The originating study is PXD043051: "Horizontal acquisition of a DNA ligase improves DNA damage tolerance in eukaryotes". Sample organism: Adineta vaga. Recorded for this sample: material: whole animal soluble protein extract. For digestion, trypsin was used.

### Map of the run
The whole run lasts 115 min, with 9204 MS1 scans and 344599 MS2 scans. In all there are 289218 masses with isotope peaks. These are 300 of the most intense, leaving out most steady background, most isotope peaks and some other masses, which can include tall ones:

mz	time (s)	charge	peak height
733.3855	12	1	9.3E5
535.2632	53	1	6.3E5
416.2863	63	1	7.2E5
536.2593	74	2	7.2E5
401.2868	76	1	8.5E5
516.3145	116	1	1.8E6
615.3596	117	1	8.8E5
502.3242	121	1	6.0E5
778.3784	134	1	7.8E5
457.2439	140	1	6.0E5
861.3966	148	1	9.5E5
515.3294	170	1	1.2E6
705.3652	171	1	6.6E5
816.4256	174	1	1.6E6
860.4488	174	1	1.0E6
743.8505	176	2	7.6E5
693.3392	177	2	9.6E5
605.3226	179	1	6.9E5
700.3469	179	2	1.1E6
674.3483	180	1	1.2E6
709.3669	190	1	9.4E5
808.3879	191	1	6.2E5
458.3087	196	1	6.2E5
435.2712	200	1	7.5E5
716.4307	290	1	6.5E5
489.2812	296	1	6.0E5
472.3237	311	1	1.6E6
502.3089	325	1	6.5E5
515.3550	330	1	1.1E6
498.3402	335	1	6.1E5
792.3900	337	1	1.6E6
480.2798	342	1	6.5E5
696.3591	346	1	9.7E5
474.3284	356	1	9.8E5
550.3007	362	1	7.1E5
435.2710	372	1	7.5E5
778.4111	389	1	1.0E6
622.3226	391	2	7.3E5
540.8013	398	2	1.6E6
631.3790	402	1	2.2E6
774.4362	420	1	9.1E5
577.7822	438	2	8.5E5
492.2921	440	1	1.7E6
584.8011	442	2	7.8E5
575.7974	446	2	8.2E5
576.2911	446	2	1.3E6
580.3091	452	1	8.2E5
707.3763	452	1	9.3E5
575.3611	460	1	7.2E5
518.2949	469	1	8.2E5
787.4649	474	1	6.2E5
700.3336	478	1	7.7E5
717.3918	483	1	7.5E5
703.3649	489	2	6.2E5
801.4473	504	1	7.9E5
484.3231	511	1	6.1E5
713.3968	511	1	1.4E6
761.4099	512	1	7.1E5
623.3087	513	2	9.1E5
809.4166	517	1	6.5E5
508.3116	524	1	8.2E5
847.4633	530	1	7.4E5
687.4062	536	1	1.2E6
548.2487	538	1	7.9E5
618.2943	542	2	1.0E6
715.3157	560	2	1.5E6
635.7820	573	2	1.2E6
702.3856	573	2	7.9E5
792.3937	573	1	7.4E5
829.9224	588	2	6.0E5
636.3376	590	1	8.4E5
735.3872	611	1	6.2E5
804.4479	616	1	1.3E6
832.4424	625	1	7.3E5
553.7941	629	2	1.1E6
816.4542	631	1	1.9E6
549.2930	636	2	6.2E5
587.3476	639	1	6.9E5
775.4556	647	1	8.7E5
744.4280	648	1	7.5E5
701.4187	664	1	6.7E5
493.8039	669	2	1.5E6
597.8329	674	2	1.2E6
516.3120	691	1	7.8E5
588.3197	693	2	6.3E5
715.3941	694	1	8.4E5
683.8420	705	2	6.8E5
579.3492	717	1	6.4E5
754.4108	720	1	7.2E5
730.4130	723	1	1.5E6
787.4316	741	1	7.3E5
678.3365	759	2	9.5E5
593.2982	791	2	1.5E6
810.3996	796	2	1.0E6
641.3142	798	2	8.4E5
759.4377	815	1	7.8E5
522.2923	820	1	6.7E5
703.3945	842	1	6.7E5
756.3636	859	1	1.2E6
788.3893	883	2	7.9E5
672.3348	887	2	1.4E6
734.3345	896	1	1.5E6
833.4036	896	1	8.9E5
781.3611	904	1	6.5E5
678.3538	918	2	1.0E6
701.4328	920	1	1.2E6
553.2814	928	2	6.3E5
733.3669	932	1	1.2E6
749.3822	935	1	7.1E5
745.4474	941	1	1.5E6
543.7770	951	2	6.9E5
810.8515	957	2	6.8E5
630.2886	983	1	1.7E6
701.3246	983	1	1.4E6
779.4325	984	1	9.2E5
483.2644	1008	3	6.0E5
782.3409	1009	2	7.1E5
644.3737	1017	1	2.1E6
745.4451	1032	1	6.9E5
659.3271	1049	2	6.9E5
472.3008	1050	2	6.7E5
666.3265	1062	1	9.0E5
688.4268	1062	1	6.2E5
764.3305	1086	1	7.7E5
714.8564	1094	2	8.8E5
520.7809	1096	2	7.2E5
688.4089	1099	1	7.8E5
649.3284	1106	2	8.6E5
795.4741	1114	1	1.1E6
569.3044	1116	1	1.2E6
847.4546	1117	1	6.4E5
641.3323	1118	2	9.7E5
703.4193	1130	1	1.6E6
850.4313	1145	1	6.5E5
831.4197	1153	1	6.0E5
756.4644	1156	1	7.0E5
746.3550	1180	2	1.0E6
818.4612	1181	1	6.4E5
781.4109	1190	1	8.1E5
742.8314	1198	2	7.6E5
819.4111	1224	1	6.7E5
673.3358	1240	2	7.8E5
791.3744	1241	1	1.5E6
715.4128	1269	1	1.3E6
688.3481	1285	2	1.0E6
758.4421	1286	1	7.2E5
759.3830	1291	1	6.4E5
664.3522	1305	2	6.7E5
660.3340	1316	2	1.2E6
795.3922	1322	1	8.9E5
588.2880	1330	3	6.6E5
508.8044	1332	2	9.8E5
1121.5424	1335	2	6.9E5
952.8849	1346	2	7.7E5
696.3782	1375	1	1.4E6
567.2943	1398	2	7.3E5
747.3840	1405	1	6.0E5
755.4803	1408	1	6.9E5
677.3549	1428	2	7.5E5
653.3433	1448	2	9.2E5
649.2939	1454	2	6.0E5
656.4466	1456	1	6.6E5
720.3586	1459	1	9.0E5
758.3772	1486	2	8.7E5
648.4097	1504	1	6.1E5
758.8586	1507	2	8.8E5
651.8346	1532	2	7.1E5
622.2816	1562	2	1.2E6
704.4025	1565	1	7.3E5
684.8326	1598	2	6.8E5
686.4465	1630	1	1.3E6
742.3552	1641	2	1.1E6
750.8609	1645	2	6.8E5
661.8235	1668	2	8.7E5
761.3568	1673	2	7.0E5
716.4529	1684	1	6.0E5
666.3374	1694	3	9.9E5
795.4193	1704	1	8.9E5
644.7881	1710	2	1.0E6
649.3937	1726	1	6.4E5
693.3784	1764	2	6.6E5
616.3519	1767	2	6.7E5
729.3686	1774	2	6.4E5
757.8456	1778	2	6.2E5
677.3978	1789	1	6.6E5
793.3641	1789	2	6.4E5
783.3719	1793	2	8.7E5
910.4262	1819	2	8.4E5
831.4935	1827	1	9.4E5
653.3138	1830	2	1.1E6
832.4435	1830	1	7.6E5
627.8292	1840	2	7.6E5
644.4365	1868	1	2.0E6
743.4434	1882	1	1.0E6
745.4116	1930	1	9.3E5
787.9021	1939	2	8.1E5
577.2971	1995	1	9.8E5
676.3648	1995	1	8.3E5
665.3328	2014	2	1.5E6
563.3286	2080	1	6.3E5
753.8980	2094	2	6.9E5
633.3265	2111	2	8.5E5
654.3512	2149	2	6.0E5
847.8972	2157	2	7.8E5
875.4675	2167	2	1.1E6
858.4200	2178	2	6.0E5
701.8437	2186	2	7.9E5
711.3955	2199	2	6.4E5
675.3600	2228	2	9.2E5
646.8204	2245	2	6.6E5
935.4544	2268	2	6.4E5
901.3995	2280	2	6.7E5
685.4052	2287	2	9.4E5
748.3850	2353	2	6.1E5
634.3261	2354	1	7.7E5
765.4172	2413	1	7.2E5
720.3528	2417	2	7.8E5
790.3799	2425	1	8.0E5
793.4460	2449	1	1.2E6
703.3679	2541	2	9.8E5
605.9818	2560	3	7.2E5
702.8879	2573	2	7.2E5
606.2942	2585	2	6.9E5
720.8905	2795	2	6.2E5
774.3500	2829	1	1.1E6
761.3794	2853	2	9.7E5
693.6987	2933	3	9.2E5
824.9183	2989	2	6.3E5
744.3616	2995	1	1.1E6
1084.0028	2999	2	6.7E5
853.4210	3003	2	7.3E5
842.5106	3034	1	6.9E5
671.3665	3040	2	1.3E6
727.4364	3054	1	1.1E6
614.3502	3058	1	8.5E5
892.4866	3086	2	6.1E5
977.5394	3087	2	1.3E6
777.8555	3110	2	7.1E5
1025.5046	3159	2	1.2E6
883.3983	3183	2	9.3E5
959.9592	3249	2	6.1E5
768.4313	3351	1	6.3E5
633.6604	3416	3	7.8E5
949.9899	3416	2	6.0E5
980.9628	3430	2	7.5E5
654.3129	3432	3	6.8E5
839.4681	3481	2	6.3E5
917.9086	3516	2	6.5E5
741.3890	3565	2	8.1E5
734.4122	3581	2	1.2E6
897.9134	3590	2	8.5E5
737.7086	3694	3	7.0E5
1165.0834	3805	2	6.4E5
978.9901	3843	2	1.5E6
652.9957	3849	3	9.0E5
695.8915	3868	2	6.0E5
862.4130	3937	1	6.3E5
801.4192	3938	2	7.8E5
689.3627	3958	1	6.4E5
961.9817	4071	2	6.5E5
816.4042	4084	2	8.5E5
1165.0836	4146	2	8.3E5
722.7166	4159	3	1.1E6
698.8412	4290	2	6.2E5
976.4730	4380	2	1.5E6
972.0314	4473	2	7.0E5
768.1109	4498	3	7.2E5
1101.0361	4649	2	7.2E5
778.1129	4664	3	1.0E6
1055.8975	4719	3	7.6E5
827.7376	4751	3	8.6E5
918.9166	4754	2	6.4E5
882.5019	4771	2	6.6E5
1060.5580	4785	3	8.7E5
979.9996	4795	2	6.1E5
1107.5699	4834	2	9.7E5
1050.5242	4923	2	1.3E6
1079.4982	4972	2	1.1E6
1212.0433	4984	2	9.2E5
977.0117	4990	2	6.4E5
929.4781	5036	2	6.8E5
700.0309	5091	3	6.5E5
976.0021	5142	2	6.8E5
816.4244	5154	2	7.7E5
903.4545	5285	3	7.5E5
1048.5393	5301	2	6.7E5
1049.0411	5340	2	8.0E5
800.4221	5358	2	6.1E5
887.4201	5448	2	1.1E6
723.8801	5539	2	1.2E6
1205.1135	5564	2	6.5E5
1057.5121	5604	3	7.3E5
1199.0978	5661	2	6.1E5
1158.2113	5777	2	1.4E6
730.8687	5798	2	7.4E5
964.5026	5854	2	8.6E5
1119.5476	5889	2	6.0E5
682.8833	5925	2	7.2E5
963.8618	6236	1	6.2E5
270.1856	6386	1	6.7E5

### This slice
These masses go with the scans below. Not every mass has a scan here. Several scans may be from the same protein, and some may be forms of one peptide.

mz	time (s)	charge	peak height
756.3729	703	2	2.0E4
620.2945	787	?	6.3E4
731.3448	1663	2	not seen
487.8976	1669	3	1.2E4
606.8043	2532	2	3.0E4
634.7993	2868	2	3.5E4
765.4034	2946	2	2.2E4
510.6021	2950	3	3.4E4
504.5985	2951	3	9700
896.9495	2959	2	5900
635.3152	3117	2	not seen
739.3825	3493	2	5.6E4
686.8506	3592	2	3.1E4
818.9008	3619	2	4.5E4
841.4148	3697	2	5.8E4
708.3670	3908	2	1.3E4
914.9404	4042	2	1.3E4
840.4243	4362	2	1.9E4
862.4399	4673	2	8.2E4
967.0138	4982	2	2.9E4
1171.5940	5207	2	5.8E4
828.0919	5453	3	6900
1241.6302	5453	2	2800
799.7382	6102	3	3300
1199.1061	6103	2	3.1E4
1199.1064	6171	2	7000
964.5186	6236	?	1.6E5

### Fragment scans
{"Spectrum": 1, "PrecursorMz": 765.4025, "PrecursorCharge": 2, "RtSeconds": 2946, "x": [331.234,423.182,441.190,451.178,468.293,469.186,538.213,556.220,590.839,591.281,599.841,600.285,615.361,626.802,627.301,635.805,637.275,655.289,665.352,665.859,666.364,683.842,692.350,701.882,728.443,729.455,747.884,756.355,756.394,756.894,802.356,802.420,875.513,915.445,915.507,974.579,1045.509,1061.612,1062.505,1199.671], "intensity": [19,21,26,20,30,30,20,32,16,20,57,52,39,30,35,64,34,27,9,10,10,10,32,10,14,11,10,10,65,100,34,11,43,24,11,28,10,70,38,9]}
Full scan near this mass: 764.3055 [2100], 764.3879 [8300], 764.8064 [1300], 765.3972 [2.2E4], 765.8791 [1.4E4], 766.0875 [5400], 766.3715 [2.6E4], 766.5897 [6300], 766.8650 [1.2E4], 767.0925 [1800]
Marked peaks: 331.234 -> y3, 468.293 -> y4, 615.361 -> y5, 728.443 -> y6, 875.513 -> y7, 974.579 -> y8, 1061.612 -> y9, 599.841 -> y10^2, 665.352 -> y11^2, 469.186 -> b4, 556.220 -> b5, 655.289 -> b6, 802.356 -> b7, 915.445 -> b8, 1062.505 -> b9, 600.285 -> b10^2, 635.805 -> b11^2, 692.350 -> b12^2, 590.839 -> y10-H2O^2, 451.178 -> b4-H2O, 538.213 -> b5-H2O, 637.275 -> b6-H2O, 591.281 -> b10-H2O^2, 626.802 -> b11-H2O^2, 441.190 -> a4, 756.394 -> precursor-H2O^2, 756.894 -> precursor-NH3^2, 627.301 -> b11-H2O^2 M+1, 665.859 -> y11^2 M+1, 666.364 -> y11^2 M+2
Peptide matches:
1) EAMHSVFLFHAIK	99%
Protein: Methionine synthase (EDS130_LOCUS1816, A0A813NY15, Adineta ricciae)

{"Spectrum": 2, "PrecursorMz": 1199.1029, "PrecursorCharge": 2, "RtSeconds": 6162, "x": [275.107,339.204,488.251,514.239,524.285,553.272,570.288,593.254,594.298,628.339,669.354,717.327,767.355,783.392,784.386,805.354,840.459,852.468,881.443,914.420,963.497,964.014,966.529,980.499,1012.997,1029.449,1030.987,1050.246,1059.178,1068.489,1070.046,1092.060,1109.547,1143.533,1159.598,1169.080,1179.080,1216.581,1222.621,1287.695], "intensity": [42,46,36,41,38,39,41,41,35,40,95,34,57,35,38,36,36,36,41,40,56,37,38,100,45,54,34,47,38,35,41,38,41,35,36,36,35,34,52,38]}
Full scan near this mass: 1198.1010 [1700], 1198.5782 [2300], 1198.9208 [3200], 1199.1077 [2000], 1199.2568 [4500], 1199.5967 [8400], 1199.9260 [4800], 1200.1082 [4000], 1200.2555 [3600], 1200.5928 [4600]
Marked peaks: 980.499 -> y9, 1109.547 -> y10, 1222.621 -> y11, 570.288 -> b6, 669.354 -> b7, 784.386 -> b8, 767.355 -> b8-NH3, 914.420 -> b9-NH3
Peptide matches:
1) GLIDGNVDFMLIETIFDTANAK	90%
Protein: Methionine synthase (EDS130_LOCUS1816, A0A813NY15, Adineta ricciae)

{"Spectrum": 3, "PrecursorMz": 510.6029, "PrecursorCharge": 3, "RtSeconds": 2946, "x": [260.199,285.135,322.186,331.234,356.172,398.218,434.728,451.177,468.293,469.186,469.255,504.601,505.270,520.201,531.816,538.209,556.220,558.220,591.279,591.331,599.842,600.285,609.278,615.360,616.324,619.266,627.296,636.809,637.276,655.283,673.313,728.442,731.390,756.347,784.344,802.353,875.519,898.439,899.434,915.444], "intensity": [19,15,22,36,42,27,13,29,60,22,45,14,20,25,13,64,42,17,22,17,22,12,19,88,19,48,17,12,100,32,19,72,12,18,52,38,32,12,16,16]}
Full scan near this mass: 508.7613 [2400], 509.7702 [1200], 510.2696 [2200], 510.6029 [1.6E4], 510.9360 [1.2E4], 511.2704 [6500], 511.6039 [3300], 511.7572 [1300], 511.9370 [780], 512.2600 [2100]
Same neutral mass as scan 1, in a different charge state and at about the same time. Recurring here: scan 1's b8, b10^2, y3, y4, y5, y6, y7 and y10^2.
Marked peaks: 260.199 -> y2, 331.234 -> y3, 468.293 -> y4, 615.360 -> y5, 728.442 -> y6, 875.519 -> y7, 599.842 -> y10^2, 469.186 -> b4, 556.220 -> b5, 655.283 -> b6, 802.353 -> b7, 915.444 -> b8, 600.285 -> b10^2, 591.331 -> y10-NH3^2, 451.177 -> b4-H2O, 538.209 -> b5-H2O, 637.276 -> b6-H2O, 784.344 -> b7-H2O, 591.279 -> b10-H2O^2, 627.296 -> a6, 504.601 -> precursor-H2O^3, 285.135 -> FH internal, 322.186 -> HAI internal, 356.172 -> FHA internal, 398.218 -> LFH internal, 469.255 -> LFHA internal
Peptide matches:
1) EAMHSVFLFHAIK	99%
Protein: Methionine synthase (EDS130_LOCUS1816, A0A813NY15, Adineta ricciae)

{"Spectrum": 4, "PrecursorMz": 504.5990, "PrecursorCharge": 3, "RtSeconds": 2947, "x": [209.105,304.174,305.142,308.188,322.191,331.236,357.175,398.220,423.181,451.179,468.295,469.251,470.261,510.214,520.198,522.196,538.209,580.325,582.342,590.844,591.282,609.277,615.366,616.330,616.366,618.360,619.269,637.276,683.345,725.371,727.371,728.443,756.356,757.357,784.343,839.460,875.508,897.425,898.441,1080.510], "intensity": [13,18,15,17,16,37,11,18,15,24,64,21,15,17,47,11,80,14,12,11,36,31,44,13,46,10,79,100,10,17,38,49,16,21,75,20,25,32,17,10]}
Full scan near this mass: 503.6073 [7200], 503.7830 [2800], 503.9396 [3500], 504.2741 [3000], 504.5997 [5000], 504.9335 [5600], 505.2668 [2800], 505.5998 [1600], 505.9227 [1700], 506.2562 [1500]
Against scan 3, this peptide measures about 18.01 Da lighter. Recurring here: scan 3's y3, y4, y5, y6 and y7. Moved by the same mass: scan 3's b4 to 451.179, b5 to 538.209, b6 to 637.276, b7 to 784.343, b8 to 897.425.
Marked peaks: 331.236 -> y3, 468.295 -> y4, 615.366 -> y5, 308.188 -> y5^2, 728.443 -> y6, 875.508 -> y7, 451.179 -> b4, 538.209 -> b5, 637.276 -> b6, 784.343 -> b7, 897.425 -> b8, 591.282 -> b10^2, 683.345 -> b12^2, 590.844 -> y10-H2O^2, 520.198 -> b5-H2O, 619.269 -> b6-H2O, 423.181 -> a4, 510.214 -> a5, 756.356 -> a7, 209.105 -> HA internal, 322.191 -> HAI internal, 398.220 -> LFH internal
Peptide matches:
1) [Glu->pyro-Glu]-EAMHSVFLFHAIK	70%
Protein: Methionine synthase (EDS130_LOCUS1816, A0A813NY15, Adineta ricciae), if the peptide is right

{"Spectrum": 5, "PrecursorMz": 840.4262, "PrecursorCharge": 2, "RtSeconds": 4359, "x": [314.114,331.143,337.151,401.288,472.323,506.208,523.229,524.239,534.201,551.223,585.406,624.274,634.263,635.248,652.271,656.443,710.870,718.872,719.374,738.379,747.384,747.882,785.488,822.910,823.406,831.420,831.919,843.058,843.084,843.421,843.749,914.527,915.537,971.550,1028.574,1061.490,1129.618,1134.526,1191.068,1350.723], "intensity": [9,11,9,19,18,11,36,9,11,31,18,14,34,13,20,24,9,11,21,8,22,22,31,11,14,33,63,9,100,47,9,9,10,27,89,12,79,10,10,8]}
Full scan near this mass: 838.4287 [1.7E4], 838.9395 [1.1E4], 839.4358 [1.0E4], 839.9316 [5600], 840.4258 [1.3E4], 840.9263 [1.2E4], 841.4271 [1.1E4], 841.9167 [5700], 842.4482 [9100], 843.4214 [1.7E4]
Marked peaks: 401.288 -> y3, 472.323 -> y4, 585.406 -> y5, 656.443 -> y6, 785.488 -> y7, 914.527 -> y8, 971.550 -> y9, 1028.574 -> y10, 1129.618 -> y11, 718.872 -> y14^2, 747.384 -> y15^2, 331.143 -> b3, 551.223 -> b5, 652.271 -> b6, 738.379 -> y15-H2O^2, 634.263 -> b6-H2O, 523.229 -> a5, 624.274 -> a6, 831.420 -> precursor-H2O^2, 747.882 -> y15^2 M+1, 831.919 -> precursor-H2O^2 M+1, 915.537 -> y8 M+1
Peptide matches:
1) WGSGYTGGEEALALLR	75%

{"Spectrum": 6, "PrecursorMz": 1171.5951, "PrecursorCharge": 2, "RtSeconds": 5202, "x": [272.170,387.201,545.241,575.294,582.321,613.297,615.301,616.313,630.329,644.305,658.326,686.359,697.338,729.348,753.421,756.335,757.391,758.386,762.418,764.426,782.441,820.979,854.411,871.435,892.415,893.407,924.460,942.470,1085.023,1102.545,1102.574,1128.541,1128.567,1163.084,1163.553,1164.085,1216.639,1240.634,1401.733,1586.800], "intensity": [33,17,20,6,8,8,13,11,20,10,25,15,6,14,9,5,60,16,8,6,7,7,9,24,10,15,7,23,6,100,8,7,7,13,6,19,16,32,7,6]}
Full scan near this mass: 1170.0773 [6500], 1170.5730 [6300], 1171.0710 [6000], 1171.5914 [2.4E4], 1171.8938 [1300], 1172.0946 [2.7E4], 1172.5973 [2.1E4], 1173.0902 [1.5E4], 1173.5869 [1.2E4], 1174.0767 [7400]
Marked peaks: no assignments
Peptide matches: no peptide assigned

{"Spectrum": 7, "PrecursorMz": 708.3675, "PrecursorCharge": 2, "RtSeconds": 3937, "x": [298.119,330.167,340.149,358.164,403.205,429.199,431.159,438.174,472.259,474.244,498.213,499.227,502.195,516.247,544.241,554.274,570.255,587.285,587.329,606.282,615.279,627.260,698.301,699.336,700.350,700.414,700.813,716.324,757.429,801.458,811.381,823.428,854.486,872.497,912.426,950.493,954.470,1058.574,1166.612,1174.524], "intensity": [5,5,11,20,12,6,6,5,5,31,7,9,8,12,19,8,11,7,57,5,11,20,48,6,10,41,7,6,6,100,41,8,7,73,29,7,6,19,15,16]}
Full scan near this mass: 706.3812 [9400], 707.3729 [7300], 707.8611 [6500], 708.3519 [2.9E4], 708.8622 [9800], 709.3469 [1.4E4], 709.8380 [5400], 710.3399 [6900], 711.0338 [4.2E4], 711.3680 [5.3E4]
Marked peaks: 403.205 -> y4, 474.244 -> y5, 587.329 -> y6, 700.414 -> y7, 587.285 -> b6, 716.324 -> b7, 570.255 -> b6-NH3
Peptide matches:
1) LNSNTGEIIAGGNR	85%
Protein: Fibronectin type-III domain-containing protein (BJG266_LOCUS15946, A0A815DM27, Adineta steineri)

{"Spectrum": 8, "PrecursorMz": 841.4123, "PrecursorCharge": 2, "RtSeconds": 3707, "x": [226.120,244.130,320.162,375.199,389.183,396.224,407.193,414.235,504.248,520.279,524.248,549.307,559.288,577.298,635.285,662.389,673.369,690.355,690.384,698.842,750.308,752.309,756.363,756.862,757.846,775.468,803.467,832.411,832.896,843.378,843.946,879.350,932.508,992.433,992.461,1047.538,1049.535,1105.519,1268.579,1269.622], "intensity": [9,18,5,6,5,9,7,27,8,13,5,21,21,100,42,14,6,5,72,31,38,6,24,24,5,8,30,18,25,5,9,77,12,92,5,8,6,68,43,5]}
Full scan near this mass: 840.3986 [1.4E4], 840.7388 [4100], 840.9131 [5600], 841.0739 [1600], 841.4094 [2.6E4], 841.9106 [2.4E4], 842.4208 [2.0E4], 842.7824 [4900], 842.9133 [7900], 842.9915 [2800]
Marked peaks: 375.199 -> y3, 635.285 -> y5, 750.308 -> y6, 879.350 -> y7, 992.433 -> y8, 1105.519 -> y9, 1268.579 -> y10, 698.842 -> y11^2, 756.363 -> y12^2, 414.235 -> b4, 577.298 -> b5, 690.384 -> b6, 803.467 -> b7, 932.508 -> b8, 1047.538 -> b9, 396.224 -> b4-H2O, 559.288 -> b5-H2O, 549.307 -> a5, 662.389 -> a6, 775.468 -> a7, 832.411 -> precursor-H2O^2, 832.896 -> precursor-NH3^2, 244.130 -> DK internal, 407.193 -> DKY internal, 520.279 -> IDKY internal, 756.862 -> y12^2 M+1
Peptide matches:
1) GIDKYIIEDMEEAR	99%
Protein: Methionine synthase (EDS130_LOCUS1816, A0A813NY15, Adineta ricciae)

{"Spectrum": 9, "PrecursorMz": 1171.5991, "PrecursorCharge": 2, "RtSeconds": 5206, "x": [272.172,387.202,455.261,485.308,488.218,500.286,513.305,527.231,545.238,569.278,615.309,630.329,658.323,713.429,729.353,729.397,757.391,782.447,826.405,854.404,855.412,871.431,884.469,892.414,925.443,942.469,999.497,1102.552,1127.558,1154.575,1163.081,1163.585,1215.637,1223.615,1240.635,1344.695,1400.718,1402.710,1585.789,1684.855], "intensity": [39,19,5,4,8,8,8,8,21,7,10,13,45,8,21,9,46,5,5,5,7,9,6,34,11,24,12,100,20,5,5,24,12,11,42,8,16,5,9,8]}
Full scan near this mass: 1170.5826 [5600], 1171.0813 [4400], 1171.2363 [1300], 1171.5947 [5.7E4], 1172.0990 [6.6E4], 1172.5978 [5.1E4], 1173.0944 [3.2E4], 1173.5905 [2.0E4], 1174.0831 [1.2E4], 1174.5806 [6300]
Marked peaks: no assignments
Peptide matches: none found

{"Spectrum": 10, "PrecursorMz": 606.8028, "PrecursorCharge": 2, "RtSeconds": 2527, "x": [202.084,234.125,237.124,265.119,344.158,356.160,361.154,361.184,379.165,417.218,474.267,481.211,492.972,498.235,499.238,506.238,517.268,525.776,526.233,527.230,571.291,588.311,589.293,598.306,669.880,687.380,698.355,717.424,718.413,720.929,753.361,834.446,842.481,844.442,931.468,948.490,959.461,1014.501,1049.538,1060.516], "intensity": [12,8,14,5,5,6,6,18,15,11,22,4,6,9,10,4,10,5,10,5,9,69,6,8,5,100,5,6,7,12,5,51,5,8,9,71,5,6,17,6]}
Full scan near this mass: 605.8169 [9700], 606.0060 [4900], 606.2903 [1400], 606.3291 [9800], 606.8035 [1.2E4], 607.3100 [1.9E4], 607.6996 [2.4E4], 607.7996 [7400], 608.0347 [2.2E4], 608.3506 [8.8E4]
Marked peaks: 361.184 -> y3, 474.267 -> y4, 588.311 -> y5, 687.380 -> y6, 834.446 -> y7, 948.490 -> y8, 1049.538 -> y9, 265.119 -> b2, 379.165 -> b3, 526.233 -> b4, 344.158 -> y3-NH3, 571.291 -> y5-NH3, 931.468 -> y8-NH3, 361.154 -> b3-H2O, 237.124 -> a2, 498.235 -> a4
Peptide matches:
1) YTNFVNIGER	99%
Protein: Methionine synthase (EDS130_LOCUS1816, A0A813NY15, Adineta ricciae)

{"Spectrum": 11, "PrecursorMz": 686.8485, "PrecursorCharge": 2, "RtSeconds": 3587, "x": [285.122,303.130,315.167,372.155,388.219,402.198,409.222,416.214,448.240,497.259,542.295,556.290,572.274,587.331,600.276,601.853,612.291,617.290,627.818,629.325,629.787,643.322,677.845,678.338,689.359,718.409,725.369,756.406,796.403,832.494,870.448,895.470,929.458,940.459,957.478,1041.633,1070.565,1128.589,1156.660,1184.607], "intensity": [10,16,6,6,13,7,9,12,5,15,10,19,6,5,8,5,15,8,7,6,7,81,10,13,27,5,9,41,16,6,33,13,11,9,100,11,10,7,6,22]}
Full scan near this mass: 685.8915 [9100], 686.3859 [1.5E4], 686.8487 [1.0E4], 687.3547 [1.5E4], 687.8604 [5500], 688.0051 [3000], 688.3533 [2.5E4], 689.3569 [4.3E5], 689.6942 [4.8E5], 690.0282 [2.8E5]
Marked peaks: 409.222 -> y3, 556.290 -> y4, 643.322 -> y5, 756.406 -> y6, 870.448 -> y7, 957.478 -> y8, 1070.565 -> y9, 1184.607 -> y11, 303.130 -> b4, 416.214 -> b5, 617.290 -> b7, 940.459 -> y8-NH3, 285.122 -> b4-H2O, 388.219 -> a5, 677.845 -> precursor-H2O^2, 678.338 -> precursor-NH3^2, 315.167 -> ISN internal, 402.198 -> SNIS internal
Peptide matches:
1) TSGGISNISFSFR	99%
Protein: Methionine synthase (EDS130_LOCUS1816, A0A813NY15, Adineta ricciae)

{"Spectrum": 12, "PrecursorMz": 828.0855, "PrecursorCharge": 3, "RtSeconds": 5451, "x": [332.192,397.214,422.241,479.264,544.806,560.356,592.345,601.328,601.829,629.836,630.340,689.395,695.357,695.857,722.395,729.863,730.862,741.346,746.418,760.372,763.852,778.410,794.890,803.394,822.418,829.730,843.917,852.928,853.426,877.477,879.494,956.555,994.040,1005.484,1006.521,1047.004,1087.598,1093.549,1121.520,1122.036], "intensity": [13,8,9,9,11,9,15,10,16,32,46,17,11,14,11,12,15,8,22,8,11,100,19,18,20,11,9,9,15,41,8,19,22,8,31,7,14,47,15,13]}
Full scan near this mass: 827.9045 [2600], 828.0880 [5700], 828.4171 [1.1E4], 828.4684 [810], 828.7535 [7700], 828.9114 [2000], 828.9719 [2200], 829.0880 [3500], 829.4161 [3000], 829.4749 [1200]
Marked peaks: 332.192 -> y4, 479.264 -> y5, 592.345 -> y6, 778.410 -> y8, 877.477 -> y9, 1006.521 -> y10, 1093.549 -> y11, 763.852 -> y15^2, 560.356 -> b5, 689.395 -> b6, 746.418 -> b7, 422.241 -> b8^2, 956.555 -> b9, 1087.598 -> b10, 601.328 -> b11^2, 629.836 -> b12^2, 695.357 -> b13^2, 803.394 -> b15^2, 852.928 -> b16^2, 729.863 -> b14-H2O^2, 794.890 -> b15-NH3^2, 843.917 -> b16-H2O^2, 822.418 -> precursor-NH3^3, 630.340 -> b12^2 M+1, 695.857 -> b13^2 M+1, 853.426 -> b16^2 M+1
Peptide matches:
1) PLHVIEGPLMNGMSEVGELFGAGK	99%
Protein: Methionine synthase (EDS130_LOCUS1816, A0A813NY15, Adineta ricciae)

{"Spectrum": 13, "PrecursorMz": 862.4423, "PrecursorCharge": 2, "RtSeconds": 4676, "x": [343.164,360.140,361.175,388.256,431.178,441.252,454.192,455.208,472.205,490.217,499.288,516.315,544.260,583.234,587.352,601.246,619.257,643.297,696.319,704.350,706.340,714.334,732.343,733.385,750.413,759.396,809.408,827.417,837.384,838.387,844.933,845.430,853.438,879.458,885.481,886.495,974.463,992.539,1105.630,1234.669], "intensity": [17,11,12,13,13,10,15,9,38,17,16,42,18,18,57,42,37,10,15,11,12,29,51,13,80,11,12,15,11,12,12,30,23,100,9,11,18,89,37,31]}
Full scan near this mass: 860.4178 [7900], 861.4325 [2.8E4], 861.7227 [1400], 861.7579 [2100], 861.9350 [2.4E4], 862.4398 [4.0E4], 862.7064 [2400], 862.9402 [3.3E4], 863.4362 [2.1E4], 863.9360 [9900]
Marked peaks: 388.256 -> y3, 516.315 -> y4, 587.352 -> y5, 750.413 -> y6, 879.458 -> y7, 992.539 -> y8, 1105.630 -> y9, 1234.669 -> y10, 361.175 -> b4, 490.217 -> b5, 619.257 -> b6, 732.343 -> b7, 845.430 -> b8, 974.463 -> b9, 499.288 -> y4-NH3, 733.385 -> y6-NH3, 759.396 -> y13-H2O^2, 343.164 -> b4-H2O, 472.205 -> b5-H2O, 601.246 -> b6-H2O, 714.334 -> b7-H2O, 827.417 -> b8-H2O, 704.350 -> a7, 853.438 -> precursor-H2O^2, 360.140 -> TEE internal, 431.178 -> ATEE internal
Peptide matches:
1) STATEELLEYAQQLK	99%
Protein: Methionine synthase (EDS130_LOCUS1816, A0A813NY15, Adineta ricciae)

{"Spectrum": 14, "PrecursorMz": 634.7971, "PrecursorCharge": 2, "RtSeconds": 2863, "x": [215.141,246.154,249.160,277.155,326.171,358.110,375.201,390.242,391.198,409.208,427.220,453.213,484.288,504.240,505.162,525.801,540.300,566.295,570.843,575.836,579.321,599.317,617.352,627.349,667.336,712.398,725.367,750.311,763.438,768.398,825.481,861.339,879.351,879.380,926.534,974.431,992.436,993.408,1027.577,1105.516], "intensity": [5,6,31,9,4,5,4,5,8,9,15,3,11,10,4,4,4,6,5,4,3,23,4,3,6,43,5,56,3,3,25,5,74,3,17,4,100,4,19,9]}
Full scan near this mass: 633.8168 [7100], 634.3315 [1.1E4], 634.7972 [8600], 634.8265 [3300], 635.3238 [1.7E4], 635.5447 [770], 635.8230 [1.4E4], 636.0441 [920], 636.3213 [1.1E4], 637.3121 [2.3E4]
Relative to scan 8, the neutral mass is about 413.23 Da lighter. Recurring here: that scan's y3, y6, y7, y8 and y9. Moved by the same mass: that scan's b6 to 277.155 (b2 here), b7 to 390.242 (b3 here).
Marked peaks: 246.154 -> y2, 375.201 -> y3, 504.240 -> y4, 750.311 -> y6, 879.351 -> y7, 992.436 -> y8, 1105.516 -> y9, 277.155 -> b2, 390.242 -> b3, 861.339 -> y7-H2O, 974.431 -> y8-H2O, 249.160 -> a2, 505.162 -> EDME internal
Peptide matches:
1) YIIEDMEEAR	98%
Protein: Methionine synthase (EDS130_LOCUS1816, A0A813NY15, Adineta ricciae)

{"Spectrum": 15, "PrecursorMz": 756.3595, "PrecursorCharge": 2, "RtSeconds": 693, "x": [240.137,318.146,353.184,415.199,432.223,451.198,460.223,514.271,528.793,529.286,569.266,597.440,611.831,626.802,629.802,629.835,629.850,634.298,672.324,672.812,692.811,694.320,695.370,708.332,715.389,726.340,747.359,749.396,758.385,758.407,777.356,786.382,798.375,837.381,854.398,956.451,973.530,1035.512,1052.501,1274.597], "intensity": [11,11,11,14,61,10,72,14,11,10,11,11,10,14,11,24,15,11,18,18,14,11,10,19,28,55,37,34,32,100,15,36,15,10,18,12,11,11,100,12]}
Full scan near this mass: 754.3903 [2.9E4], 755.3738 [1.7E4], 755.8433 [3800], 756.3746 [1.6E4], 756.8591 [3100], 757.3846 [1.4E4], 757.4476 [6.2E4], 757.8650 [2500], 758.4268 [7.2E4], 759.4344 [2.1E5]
Marked peaks: 514.271 -> y4, 726.340 -> y6, 854.398 -> y7, 1052.501 -> y9, 672.324 -> y12^2, 240.137 -> b3, 460.223 -> b5, 786.382 -> b8, 708.332 -> y6-H2O, 837.381 -> y7-NH3, 758.385 -> a8, 747.359 -> precursor-H2O^2, 318.146 -> GYP internal, 451.198 -> PDHT internal
Peptide matches:
1) PAAGYPTQPDHTEK	90%
Protein: Methionine synthase (EDS130_LOCUS1816, A0A813NY15, Adineta ricciae)

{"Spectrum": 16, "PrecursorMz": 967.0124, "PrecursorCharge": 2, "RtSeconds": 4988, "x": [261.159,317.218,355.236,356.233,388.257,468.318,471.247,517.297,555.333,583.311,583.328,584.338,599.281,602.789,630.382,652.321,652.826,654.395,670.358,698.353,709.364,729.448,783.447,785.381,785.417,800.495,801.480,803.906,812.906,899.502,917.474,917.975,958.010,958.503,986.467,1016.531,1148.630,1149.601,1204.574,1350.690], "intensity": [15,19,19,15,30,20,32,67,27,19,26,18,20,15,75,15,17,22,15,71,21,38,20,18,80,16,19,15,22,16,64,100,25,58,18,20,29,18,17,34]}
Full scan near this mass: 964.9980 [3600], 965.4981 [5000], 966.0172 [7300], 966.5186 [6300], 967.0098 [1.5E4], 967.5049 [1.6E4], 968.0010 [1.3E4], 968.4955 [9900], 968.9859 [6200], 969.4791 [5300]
Marked peaks: 317.218 -> y3, 388.257 -> y4, 517.297 -> y5, 630.382 -> y6, 729.448 -> y7, 800.495 -> y8, 1148.630 -> y11, 1350.690 -> y13, 917.474 -> y17^2, 583.328 -> b5, 698.353 -> b6, 785.381 -> b7, 986.467 -> b9, 1204.574 -> b11, 555.333 -> a5, 670.358 -> a6, 958.010 -> precursor-H2O^2, 958.503 -> precursor-NH3^2, 599.281 -> PLC[Carbamidomethyl]ID internal, 917.975 -> y17^2 M+1
Peptide matches:
1) VPLC[Carbamidomethyl]IDSSNFAVIEAGLK	99%
Protein: Methionine synthase (EDS130_LOCUS1816, A0A813NY15, Adineta ricciae)

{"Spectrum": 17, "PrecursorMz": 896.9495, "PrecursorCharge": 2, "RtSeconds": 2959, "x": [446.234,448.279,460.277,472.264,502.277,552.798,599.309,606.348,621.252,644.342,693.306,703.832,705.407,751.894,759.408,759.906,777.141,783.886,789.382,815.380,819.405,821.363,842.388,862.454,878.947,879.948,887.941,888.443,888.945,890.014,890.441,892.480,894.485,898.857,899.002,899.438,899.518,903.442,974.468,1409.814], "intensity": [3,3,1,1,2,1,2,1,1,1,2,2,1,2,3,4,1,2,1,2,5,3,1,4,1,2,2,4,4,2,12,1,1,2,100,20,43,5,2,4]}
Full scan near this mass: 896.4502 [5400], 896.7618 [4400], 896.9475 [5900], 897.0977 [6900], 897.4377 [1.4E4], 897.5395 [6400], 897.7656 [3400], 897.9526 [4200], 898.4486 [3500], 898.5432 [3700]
Marked peaks: no assignments
Peptide matches: no confident match

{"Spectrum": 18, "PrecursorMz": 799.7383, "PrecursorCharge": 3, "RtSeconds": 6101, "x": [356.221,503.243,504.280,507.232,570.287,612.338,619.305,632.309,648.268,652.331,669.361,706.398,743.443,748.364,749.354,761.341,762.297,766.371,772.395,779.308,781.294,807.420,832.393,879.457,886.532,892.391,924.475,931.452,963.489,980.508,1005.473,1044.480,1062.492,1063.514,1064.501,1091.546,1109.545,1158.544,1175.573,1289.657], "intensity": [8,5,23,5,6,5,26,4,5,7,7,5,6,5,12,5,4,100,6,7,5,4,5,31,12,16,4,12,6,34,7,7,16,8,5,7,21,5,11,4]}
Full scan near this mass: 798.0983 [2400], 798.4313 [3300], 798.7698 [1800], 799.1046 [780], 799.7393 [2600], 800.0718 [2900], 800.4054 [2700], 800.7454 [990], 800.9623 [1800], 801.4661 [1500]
The same neutral mass as scan 2, in a different charge state. Recurring here: scan 2's b6, b7, y9 and y10.
Marked peaks: 504.280 -> y5, 619.305 -> y6, 766.371 -> y7, 879.457 -> y8, 980.508 -> y9, 1109.545 -> y10, 807.420 -> y14^2, 570.287 -> b6, 669.361 -> b7, 931.452 -> b9, 1062.492 -> b10, 1175.573 -> b11, 748.364 -> y7-H2O, 749.354 -> y7-NH3, 963.489 -> y9-NH3, 1091.546 -> y10-H2O, 652.331 -> b7-NH3, 1044.480 -> b10-H2O, 1158.544 -> b11-NH3, 356.221 -> LIE internal
Peptide matches:
1) GLIDGNVDFMLIETIFDTANAK	99%
Protein: Methionine synthase (EDS130_LOCUS1816, A0A813NY15, Adineta ricciae)

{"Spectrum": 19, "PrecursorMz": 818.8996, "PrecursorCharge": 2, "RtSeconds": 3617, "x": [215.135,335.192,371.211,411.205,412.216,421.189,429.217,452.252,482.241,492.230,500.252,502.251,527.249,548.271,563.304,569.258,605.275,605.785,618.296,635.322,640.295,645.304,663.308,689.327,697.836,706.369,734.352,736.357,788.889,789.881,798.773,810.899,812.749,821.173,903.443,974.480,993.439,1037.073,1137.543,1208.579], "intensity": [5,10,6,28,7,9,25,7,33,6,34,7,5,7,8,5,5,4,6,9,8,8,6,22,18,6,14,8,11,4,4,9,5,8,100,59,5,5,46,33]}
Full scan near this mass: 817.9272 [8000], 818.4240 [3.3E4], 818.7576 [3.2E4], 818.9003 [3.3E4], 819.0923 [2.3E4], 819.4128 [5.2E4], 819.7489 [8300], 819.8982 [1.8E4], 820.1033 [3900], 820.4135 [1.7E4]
Marked peaks: 335.192 -> y3, 563.304 -> y5, 903.443 -> y8, 974.480 -> y9, 1137.543 -> y10, 1208.579 -> y11, 697.836 -> y12^2, 429.217 -> b3, 500.252 -> b4, 663.308 -> b5, 734.352 -> b6, 689.327 -> y12-NH3^2, 411.205 -> b3-H2O, 482.241 -> b4-H2O, 645.304 -> b5-H2O, 635.322 -> a5, 371.211 -> LWA internal, 421.189 -> WAY internal, 569.258 -> PNEN[Deamidated]L internal
Peptide matches:
1) ELWAYAPNEN[Deamidated]LSTK	90%
2) ELWAYAPN[Deamidated]ENLSTK	5%
Same sequence; the site is what is uncertain.
Protein: Methionine synthase (EDS130_LOCUS1816, A0A813NY15, Adineta ricciae)

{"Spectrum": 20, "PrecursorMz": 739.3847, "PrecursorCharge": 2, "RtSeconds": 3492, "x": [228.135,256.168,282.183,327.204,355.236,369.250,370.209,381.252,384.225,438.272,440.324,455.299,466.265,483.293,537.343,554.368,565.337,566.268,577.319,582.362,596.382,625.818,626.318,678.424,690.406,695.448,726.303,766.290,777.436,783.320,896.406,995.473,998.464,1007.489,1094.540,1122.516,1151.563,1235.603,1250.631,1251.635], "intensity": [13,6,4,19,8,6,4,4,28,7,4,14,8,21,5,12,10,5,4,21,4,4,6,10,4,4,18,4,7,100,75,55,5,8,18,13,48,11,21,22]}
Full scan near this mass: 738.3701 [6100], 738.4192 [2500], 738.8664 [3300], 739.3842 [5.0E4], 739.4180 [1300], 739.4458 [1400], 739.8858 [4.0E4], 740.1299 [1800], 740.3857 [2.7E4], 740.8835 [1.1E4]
Marked peaks: 566.268 -> y4, 726.303 -> y5, 783.320 -> y6, 896.406 -> y7, 995.473 -> y8, 1094.540 -> y9, 1151.563 -> y10, 1250.631 -> y11, 625.818 -> y11^2, 228.135 -> b2, 327.204 -> b3, 384.225 -> b4, 483.293 -> b5, 582.362 -> b6, 695.448 -> b7, 766.290 -> y6-NH3, 466.265 -> b5-NH3, 565.337 -> b6-NH3, 678.424 -> b7-NH3, 455.299 -> a5, 554.368 -> a6, 256.168 -> VGV internal, 355.236 -> VGVV internal, 369.250 -> IVGV internal, 626.318 -> y11^2 M+1, 1251.635 -> y11 M+1
Peptide matches:
1) NIVGVVLGC[Carbamidomethyl]NNYR	99%
Protein: Methionine synthase (EDS130_LOCUS1816, A0A813NY15, Adineta ricciae)

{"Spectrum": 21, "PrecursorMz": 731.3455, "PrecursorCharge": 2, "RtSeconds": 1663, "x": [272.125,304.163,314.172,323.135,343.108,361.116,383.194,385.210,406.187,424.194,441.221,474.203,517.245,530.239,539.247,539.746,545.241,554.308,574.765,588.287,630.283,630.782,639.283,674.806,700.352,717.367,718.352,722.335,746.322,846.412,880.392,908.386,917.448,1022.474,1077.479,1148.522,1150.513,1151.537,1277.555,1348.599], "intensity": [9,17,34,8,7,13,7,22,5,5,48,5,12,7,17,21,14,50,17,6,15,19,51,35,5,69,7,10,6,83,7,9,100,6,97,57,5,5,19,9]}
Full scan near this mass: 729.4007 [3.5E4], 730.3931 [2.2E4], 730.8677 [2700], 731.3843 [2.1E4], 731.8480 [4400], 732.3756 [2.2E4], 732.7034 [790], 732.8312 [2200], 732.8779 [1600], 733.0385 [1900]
Marked peaks: 304.163 -> y2, 441.221 -> y3, 554.308 -> y4, 717.367 -> y5, 846.412 -> y6, 917.448 -> y7, 1077.479 -> y8, 539.247 -> y8^2, 1148.522 -> y9, 574.765 -> y9^2, 1277.555 -> y10, 639.283 -> y10^2, 1348.599 -> y11, 674.806 -> y11^2, 314.172 -> b3, 385.210 -> b4, 545.241 -> b5, 908.386 -> b8, 424.194 -> y3-NH3, 700.352 -> y5-NH3, 530.239 -> y8-H2O^2, 630.283 -> y10-H2O^2, 517.245 -> a5, 880.392 -> a8, 722.335 -> precursor-H2O^2, 272.125 -> AEA internal, 343.108 -> EAC[Carbamidomethyl]-H2O internal, 361.116 -> EAC[Carbamidomethyl] internal, 539.746 -> y8^2 M+1, 630.782 -> y10-H2O^2 M+1
Peptide matches:
1) LAEAC[Carbamidomethyl]AEYLHER	99%
Protein: Methionine synthase (EDS130_LOCUS1816, A0A813NY15, Adineta ricciae)

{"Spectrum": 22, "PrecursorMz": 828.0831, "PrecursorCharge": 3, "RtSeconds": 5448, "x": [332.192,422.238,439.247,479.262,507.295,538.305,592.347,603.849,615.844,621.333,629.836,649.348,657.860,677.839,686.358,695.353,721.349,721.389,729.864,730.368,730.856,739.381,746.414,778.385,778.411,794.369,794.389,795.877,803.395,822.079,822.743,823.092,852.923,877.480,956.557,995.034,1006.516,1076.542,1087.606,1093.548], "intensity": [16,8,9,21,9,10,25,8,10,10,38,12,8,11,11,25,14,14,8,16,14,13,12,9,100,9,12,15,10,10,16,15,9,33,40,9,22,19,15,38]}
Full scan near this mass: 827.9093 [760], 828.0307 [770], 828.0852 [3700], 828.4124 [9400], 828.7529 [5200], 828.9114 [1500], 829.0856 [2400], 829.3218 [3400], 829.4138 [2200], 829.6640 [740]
The same precursor as scan 12 and at about the same time. The peaks in common include scan 12's b16^2, y4, y5, y6, y8, y9, y10 and y11.
Marked peaks: 332.192 -> y4, 479.262 -> y5, 592.347 -> y6, 721.389 -> y7, 778.411 -> y8, 877.480 -> y9, 439.247 -> y9^2, 1006.516 -> y10, 1093.548 -> y11, 746.414 -> b7, 422.238 -> b8^2, 956.557 -> b9, 1087.606 -> b10, 629.836 -> b12^2, 695.353 -> b13^2, 803.395 -> b15^2, 852.923 -> b16^2, 1076.542 -> y11-NH3, 621.333 -> b12-NH3^2, 686.358 -> b13-H2O^2, 729.864 -> b14-H2O^2, 730.368 -> b14-NH3^2, 794.389 -> b15-H2O^2, 822.079 -> precursor-H2O^3
Peptide matches:
1) PLHVIEGPLMNGMSEVGELFGAGK	99%
Protein: Methionine synthase (EDS130_LOCUS1816, A0A813NY15, Adineta ricciae)

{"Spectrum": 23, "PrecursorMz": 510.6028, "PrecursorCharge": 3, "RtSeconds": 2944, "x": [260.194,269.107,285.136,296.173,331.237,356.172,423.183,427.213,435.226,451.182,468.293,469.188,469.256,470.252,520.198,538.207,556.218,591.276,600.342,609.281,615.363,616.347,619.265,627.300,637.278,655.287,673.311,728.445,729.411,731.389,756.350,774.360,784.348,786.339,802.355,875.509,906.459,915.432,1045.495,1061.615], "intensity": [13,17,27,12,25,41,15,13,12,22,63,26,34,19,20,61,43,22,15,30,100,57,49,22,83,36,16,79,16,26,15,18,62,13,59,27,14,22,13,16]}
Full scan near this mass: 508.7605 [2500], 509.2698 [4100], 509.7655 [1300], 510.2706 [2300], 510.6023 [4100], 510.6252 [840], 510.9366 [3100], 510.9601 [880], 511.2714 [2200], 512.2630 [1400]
Same precursor as scan 3 and at about the same time. Recurring here: scan 3's b7, b8, y2, y3, y4, y5, y6 and y7.
Marked peaks: 260.194 -> y2, 331.237 -> y3, 468.293 -> y4, 615.363 -> y5, 728.445 -> y6, 875.509 -> y7, 1061.615 -> y9, 469.188 -> b4, 556.218 -> b5, 655.287 -> b6, 802.355 -> b7, 915.432 -> b8, 451.182 -> b4-H2O, 538.207 -> b5-H2O, 637.278 -> b6-H2O, 784.348 -> b7-H2O, 591.276 -> b10-H2O^2, 774.360 -> a7, 269.107 -> MH internal, 285.136 -> FH internal, 356.172 -> FHA internal, 469.256 -> LFHA internal
Peptide matches:
1) EAMHSVFLFHAIK	99%
Protein: Methionine synthase (EDS130_LOCUS1816, A0A813NY15, Adineta ricciae)

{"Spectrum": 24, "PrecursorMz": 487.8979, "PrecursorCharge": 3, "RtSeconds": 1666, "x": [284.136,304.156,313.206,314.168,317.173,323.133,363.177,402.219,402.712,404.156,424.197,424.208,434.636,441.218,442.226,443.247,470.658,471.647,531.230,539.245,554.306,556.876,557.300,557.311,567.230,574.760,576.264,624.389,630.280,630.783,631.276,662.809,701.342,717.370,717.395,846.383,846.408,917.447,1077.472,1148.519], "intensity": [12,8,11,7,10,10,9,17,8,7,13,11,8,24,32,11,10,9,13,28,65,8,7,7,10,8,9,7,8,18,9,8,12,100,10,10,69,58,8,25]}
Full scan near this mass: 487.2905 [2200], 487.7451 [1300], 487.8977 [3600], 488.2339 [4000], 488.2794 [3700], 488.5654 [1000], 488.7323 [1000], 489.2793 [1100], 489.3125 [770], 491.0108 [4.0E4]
Same neutral mass as scan 21, in a different charge state and at about the same time. The peaks in common include that scan's y4, y5, y6, y7, y8, y8^2, y9 and y9^2.
Marked peaks: 304.156 -> y2, 441.218 -> y3, 554.306 -> y4, 717.370 -> y5, 846.408 -> y6, 917.447 -> y7, 1077.472 -> y8, 539.245 -> y8^2, 1148.519 -> y9, 574.760 -> y9^2, 314.168 -> b3, 424.197 -> y3-NH3, 630.280 -> y10-H2O^2
Peptide matches:
1) LAEAC[Carbamidomethyl]AEYLHER	99%
Protein: Methionine synthase (EDS130_LOCUS1816, A0A813NY15, Adineta ricciae)

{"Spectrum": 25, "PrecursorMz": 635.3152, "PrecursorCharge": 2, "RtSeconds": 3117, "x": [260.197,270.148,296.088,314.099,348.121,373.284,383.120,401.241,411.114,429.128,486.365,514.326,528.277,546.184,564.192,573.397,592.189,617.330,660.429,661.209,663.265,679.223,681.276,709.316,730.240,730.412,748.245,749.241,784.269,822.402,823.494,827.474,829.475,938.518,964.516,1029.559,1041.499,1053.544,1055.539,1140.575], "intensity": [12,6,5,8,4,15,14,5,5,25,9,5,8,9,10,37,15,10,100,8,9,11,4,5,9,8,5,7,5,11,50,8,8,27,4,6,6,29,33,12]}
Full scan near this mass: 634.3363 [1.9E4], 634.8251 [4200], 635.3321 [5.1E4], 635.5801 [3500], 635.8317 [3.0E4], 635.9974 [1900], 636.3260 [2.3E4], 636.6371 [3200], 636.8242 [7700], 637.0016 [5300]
Marked peaks: 260.197 -> y2, 373.284 -> y3, 486.365 -> y4, 573.397 -> y5, 660.429 -> y6, 823.494 -> y7, 938.518 -> y8, 1053.544 -> y9, 1140.575 -> y10, 784.269 -> b7, 314.099 -> b3-H2O, 429.128 -> b4-H2O, 592.189 -> b5-H2O, 679.223 -> b6-H2O, 401.241 -> SSII internal
Peptide matches:
1) ESDDYSSIILK	99%
Protein: Methionine synthase (EDS130_LOCUS1816, A0A813NY15, Adineta ricciae)

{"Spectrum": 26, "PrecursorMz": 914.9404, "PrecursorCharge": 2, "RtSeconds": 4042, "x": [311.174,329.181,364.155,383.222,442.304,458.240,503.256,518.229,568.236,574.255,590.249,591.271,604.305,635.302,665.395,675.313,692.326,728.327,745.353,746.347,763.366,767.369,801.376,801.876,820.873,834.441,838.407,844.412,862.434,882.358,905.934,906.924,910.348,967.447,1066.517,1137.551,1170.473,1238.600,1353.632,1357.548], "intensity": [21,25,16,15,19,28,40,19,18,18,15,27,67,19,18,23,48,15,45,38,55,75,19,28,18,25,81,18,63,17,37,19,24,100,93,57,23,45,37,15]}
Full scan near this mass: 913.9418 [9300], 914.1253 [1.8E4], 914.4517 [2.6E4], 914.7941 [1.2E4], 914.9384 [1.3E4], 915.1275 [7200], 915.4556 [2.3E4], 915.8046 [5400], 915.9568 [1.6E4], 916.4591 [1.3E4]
Marked peaks: 503.256 -> y4, 604.305 -> y5, 767.369 -> y6, 838.407 -> y7, 967.447 -> y8, 1066.517 -> y9, 1137.551 -> y10, 1238.600 -> y11, 1353.632 -> y12, 801.376 -> y14^2, 329.181 -> b3, 591.271 -> b5, 692.326 -> b6, 763.366 -> b7, 862.434 -> b8, 311.174 -> b3-H2O, 458.240 -> b4-H2O, 574.255 -> b5-NH3, 745.353 -> b7-H2O, 844.412 -> b8-H2O, 834.441 -> a8, 905.934 -> precursor-H2O^2, 801.876 -> y14^2 M+1
Peptide matches:
1) NLTFDTAVEAYTEQAR	99%
Protein: Methionine synthase (EDS130_LOCUS1816, A0A813NY15, Adineta ricciae)

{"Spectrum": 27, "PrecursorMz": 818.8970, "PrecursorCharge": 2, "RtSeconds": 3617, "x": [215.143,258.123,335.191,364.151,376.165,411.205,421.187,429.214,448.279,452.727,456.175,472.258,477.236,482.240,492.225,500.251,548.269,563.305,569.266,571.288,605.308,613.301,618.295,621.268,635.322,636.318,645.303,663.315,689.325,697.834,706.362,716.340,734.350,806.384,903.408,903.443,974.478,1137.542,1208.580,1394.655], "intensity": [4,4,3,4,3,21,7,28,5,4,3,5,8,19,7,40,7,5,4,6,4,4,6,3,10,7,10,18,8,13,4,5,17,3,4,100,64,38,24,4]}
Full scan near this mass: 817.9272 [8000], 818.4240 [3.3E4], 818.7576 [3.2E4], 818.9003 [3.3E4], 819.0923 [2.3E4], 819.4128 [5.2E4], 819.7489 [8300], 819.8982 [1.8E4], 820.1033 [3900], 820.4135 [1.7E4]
The same precursor as scan 19 and at about the same time. Shared peaks include scan 19's b6, y3, y5, y8, y9, y10, y11 and y12^2.
Marked peaks: 335.191 -> y3, 448.279 -> y4, 563.305 -> y5, 806.384 -> y7, 903.443 -> y8, 974.478 -> y9, 1137.542 -> y10, 1208.580 -> y11, 1394.655 -> y12, 697.834 -> y12^2, 429.214 -> b3, 500.251 -> b4, 663.315 -> b5, 734.350 -> b6, 689.325 -> y12-NH3^2, 411.205 -> b3-H2O, 482.240 -> b4-H2O, 645.303 -> b5-H2O, 716.340 -> b6-H2O, 472.258 -> a4, 635.322 -> a5, 258.123 -> WA internal, 421.187 -> WAY internal, 456.175 -> PNEN[Deamidated] internal, 492.225 -> WAYA internal
Peptide matches:
1) ELWAYAPNEN[Deamidated]LSTK	95%
Protein: Methionine synthase (EDS130_LOCUS1816, A0A813NY15, Adineta ricciae)

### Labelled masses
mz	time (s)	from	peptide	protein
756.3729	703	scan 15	PAAGYPTQPDHTEK	Methionine synthase (A0A813NY15)
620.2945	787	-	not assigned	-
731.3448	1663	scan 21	LAEAC[Carbamidomethyl]AEYLHER	Methionine synthase (A0A813NY15)
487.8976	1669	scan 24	LAEAC[Carbamidomethyl]AEYLHER	Methionine synthase (A0A813NY15)
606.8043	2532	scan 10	YTNFVNIGER	Methionine synthase (A0A813NY15)
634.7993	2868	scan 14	YIIEDMEEAR	Methionine synthase (A0A813NY15)
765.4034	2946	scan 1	EAMHSVFLFHAIK	Methionine synthase (A0A813NY15)
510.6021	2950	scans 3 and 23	EAMHSVFLFHAIK	Methionine synthase (A0A813NY15)
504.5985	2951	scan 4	[Glu->pyro-Glu]-EAMHSVFLFHAIK (uncertain)	Methionine synthase (A0A813NY15), if the peptide is right
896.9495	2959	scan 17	not assigned	-
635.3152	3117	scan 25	ESDDYSSIILK	Methionine synthase (A0A813NY15)
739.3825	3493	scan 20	NIVGVVLGC[Carbamidomethyl]NNYR	Methionine synthase (A0A813NY15)
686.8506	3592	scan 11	TSGGISNISFSFR	Methionine synthase (A0A813NY15)
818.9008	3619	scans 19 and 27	ELWAYAPNEN[Deamidated]LSTK	Methionine synthase (A0A813NY15)
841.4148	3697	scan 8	GIDKYIIEDMEEAR	Methionine synthase (A0A813NY15)
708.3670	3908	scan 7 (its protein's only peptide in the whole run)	LNSNTGEIIAGGNR	Fibronectin type-III domain-containing protein (A0A815DM27) (rests on one peptide)
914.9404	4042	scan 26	NLTFDTAVEAYTEQAR	Methionine synthase (A0A813NY15)
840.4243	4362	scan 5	WGSGYTGGEEALALLR (uncertain)	-
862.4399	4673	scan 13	STATEELLEYAQQLK	Methionine synthase (A0A813NY15)
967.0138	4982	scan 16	VPLC[Carbamidomethyl]IDSSNFAVIEAGLK	Methionine synthase (A0A813NY15)
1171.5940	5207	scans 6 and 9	not assigned	-
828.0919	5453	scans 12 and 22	PLHVIEGPLMNGMSEVGELFGAGK	Methionine synthase (A0A813NY15)
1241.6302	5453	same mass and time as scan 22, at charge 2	PLHVIEGPLMNGMSEVGELFGAGK	Methionine synthase (A0A813NY15)
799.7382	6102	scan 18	GLIDGNVDFMLIETIFDTANAK	Methionine synthase (A0A813NY15)
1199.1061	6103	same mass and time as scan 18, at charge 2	GLIDGNVDFMLIETIFDTANAK	Methionine synthase (A0A813NY15)
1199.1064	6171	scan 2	GLIDGNVDFMLIETIFDTANAK	Methionine synthase (A0A813NY15)
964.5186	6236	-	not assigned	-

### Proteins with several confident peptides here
- Scans 1, 2, 3, 8, 10, 11, 12, 13, 14, 15, 16, 18, 19, 20, 21, 22, 23, 24, 25, 26 and 27: 15 peptides of Methionine synthase (EDS130_LOCUS1816, A0A813NY15, Adineta ricciae). These scans cover residues 191-228, 394-403, 470-487, 599-611, 618-630, 666-680, 714-727, 733-756, 823-835, 1142-1152, 1158-1169, 1173-1186 and 1198-1211 of its 1292 residues. Scan 4 may belong here too.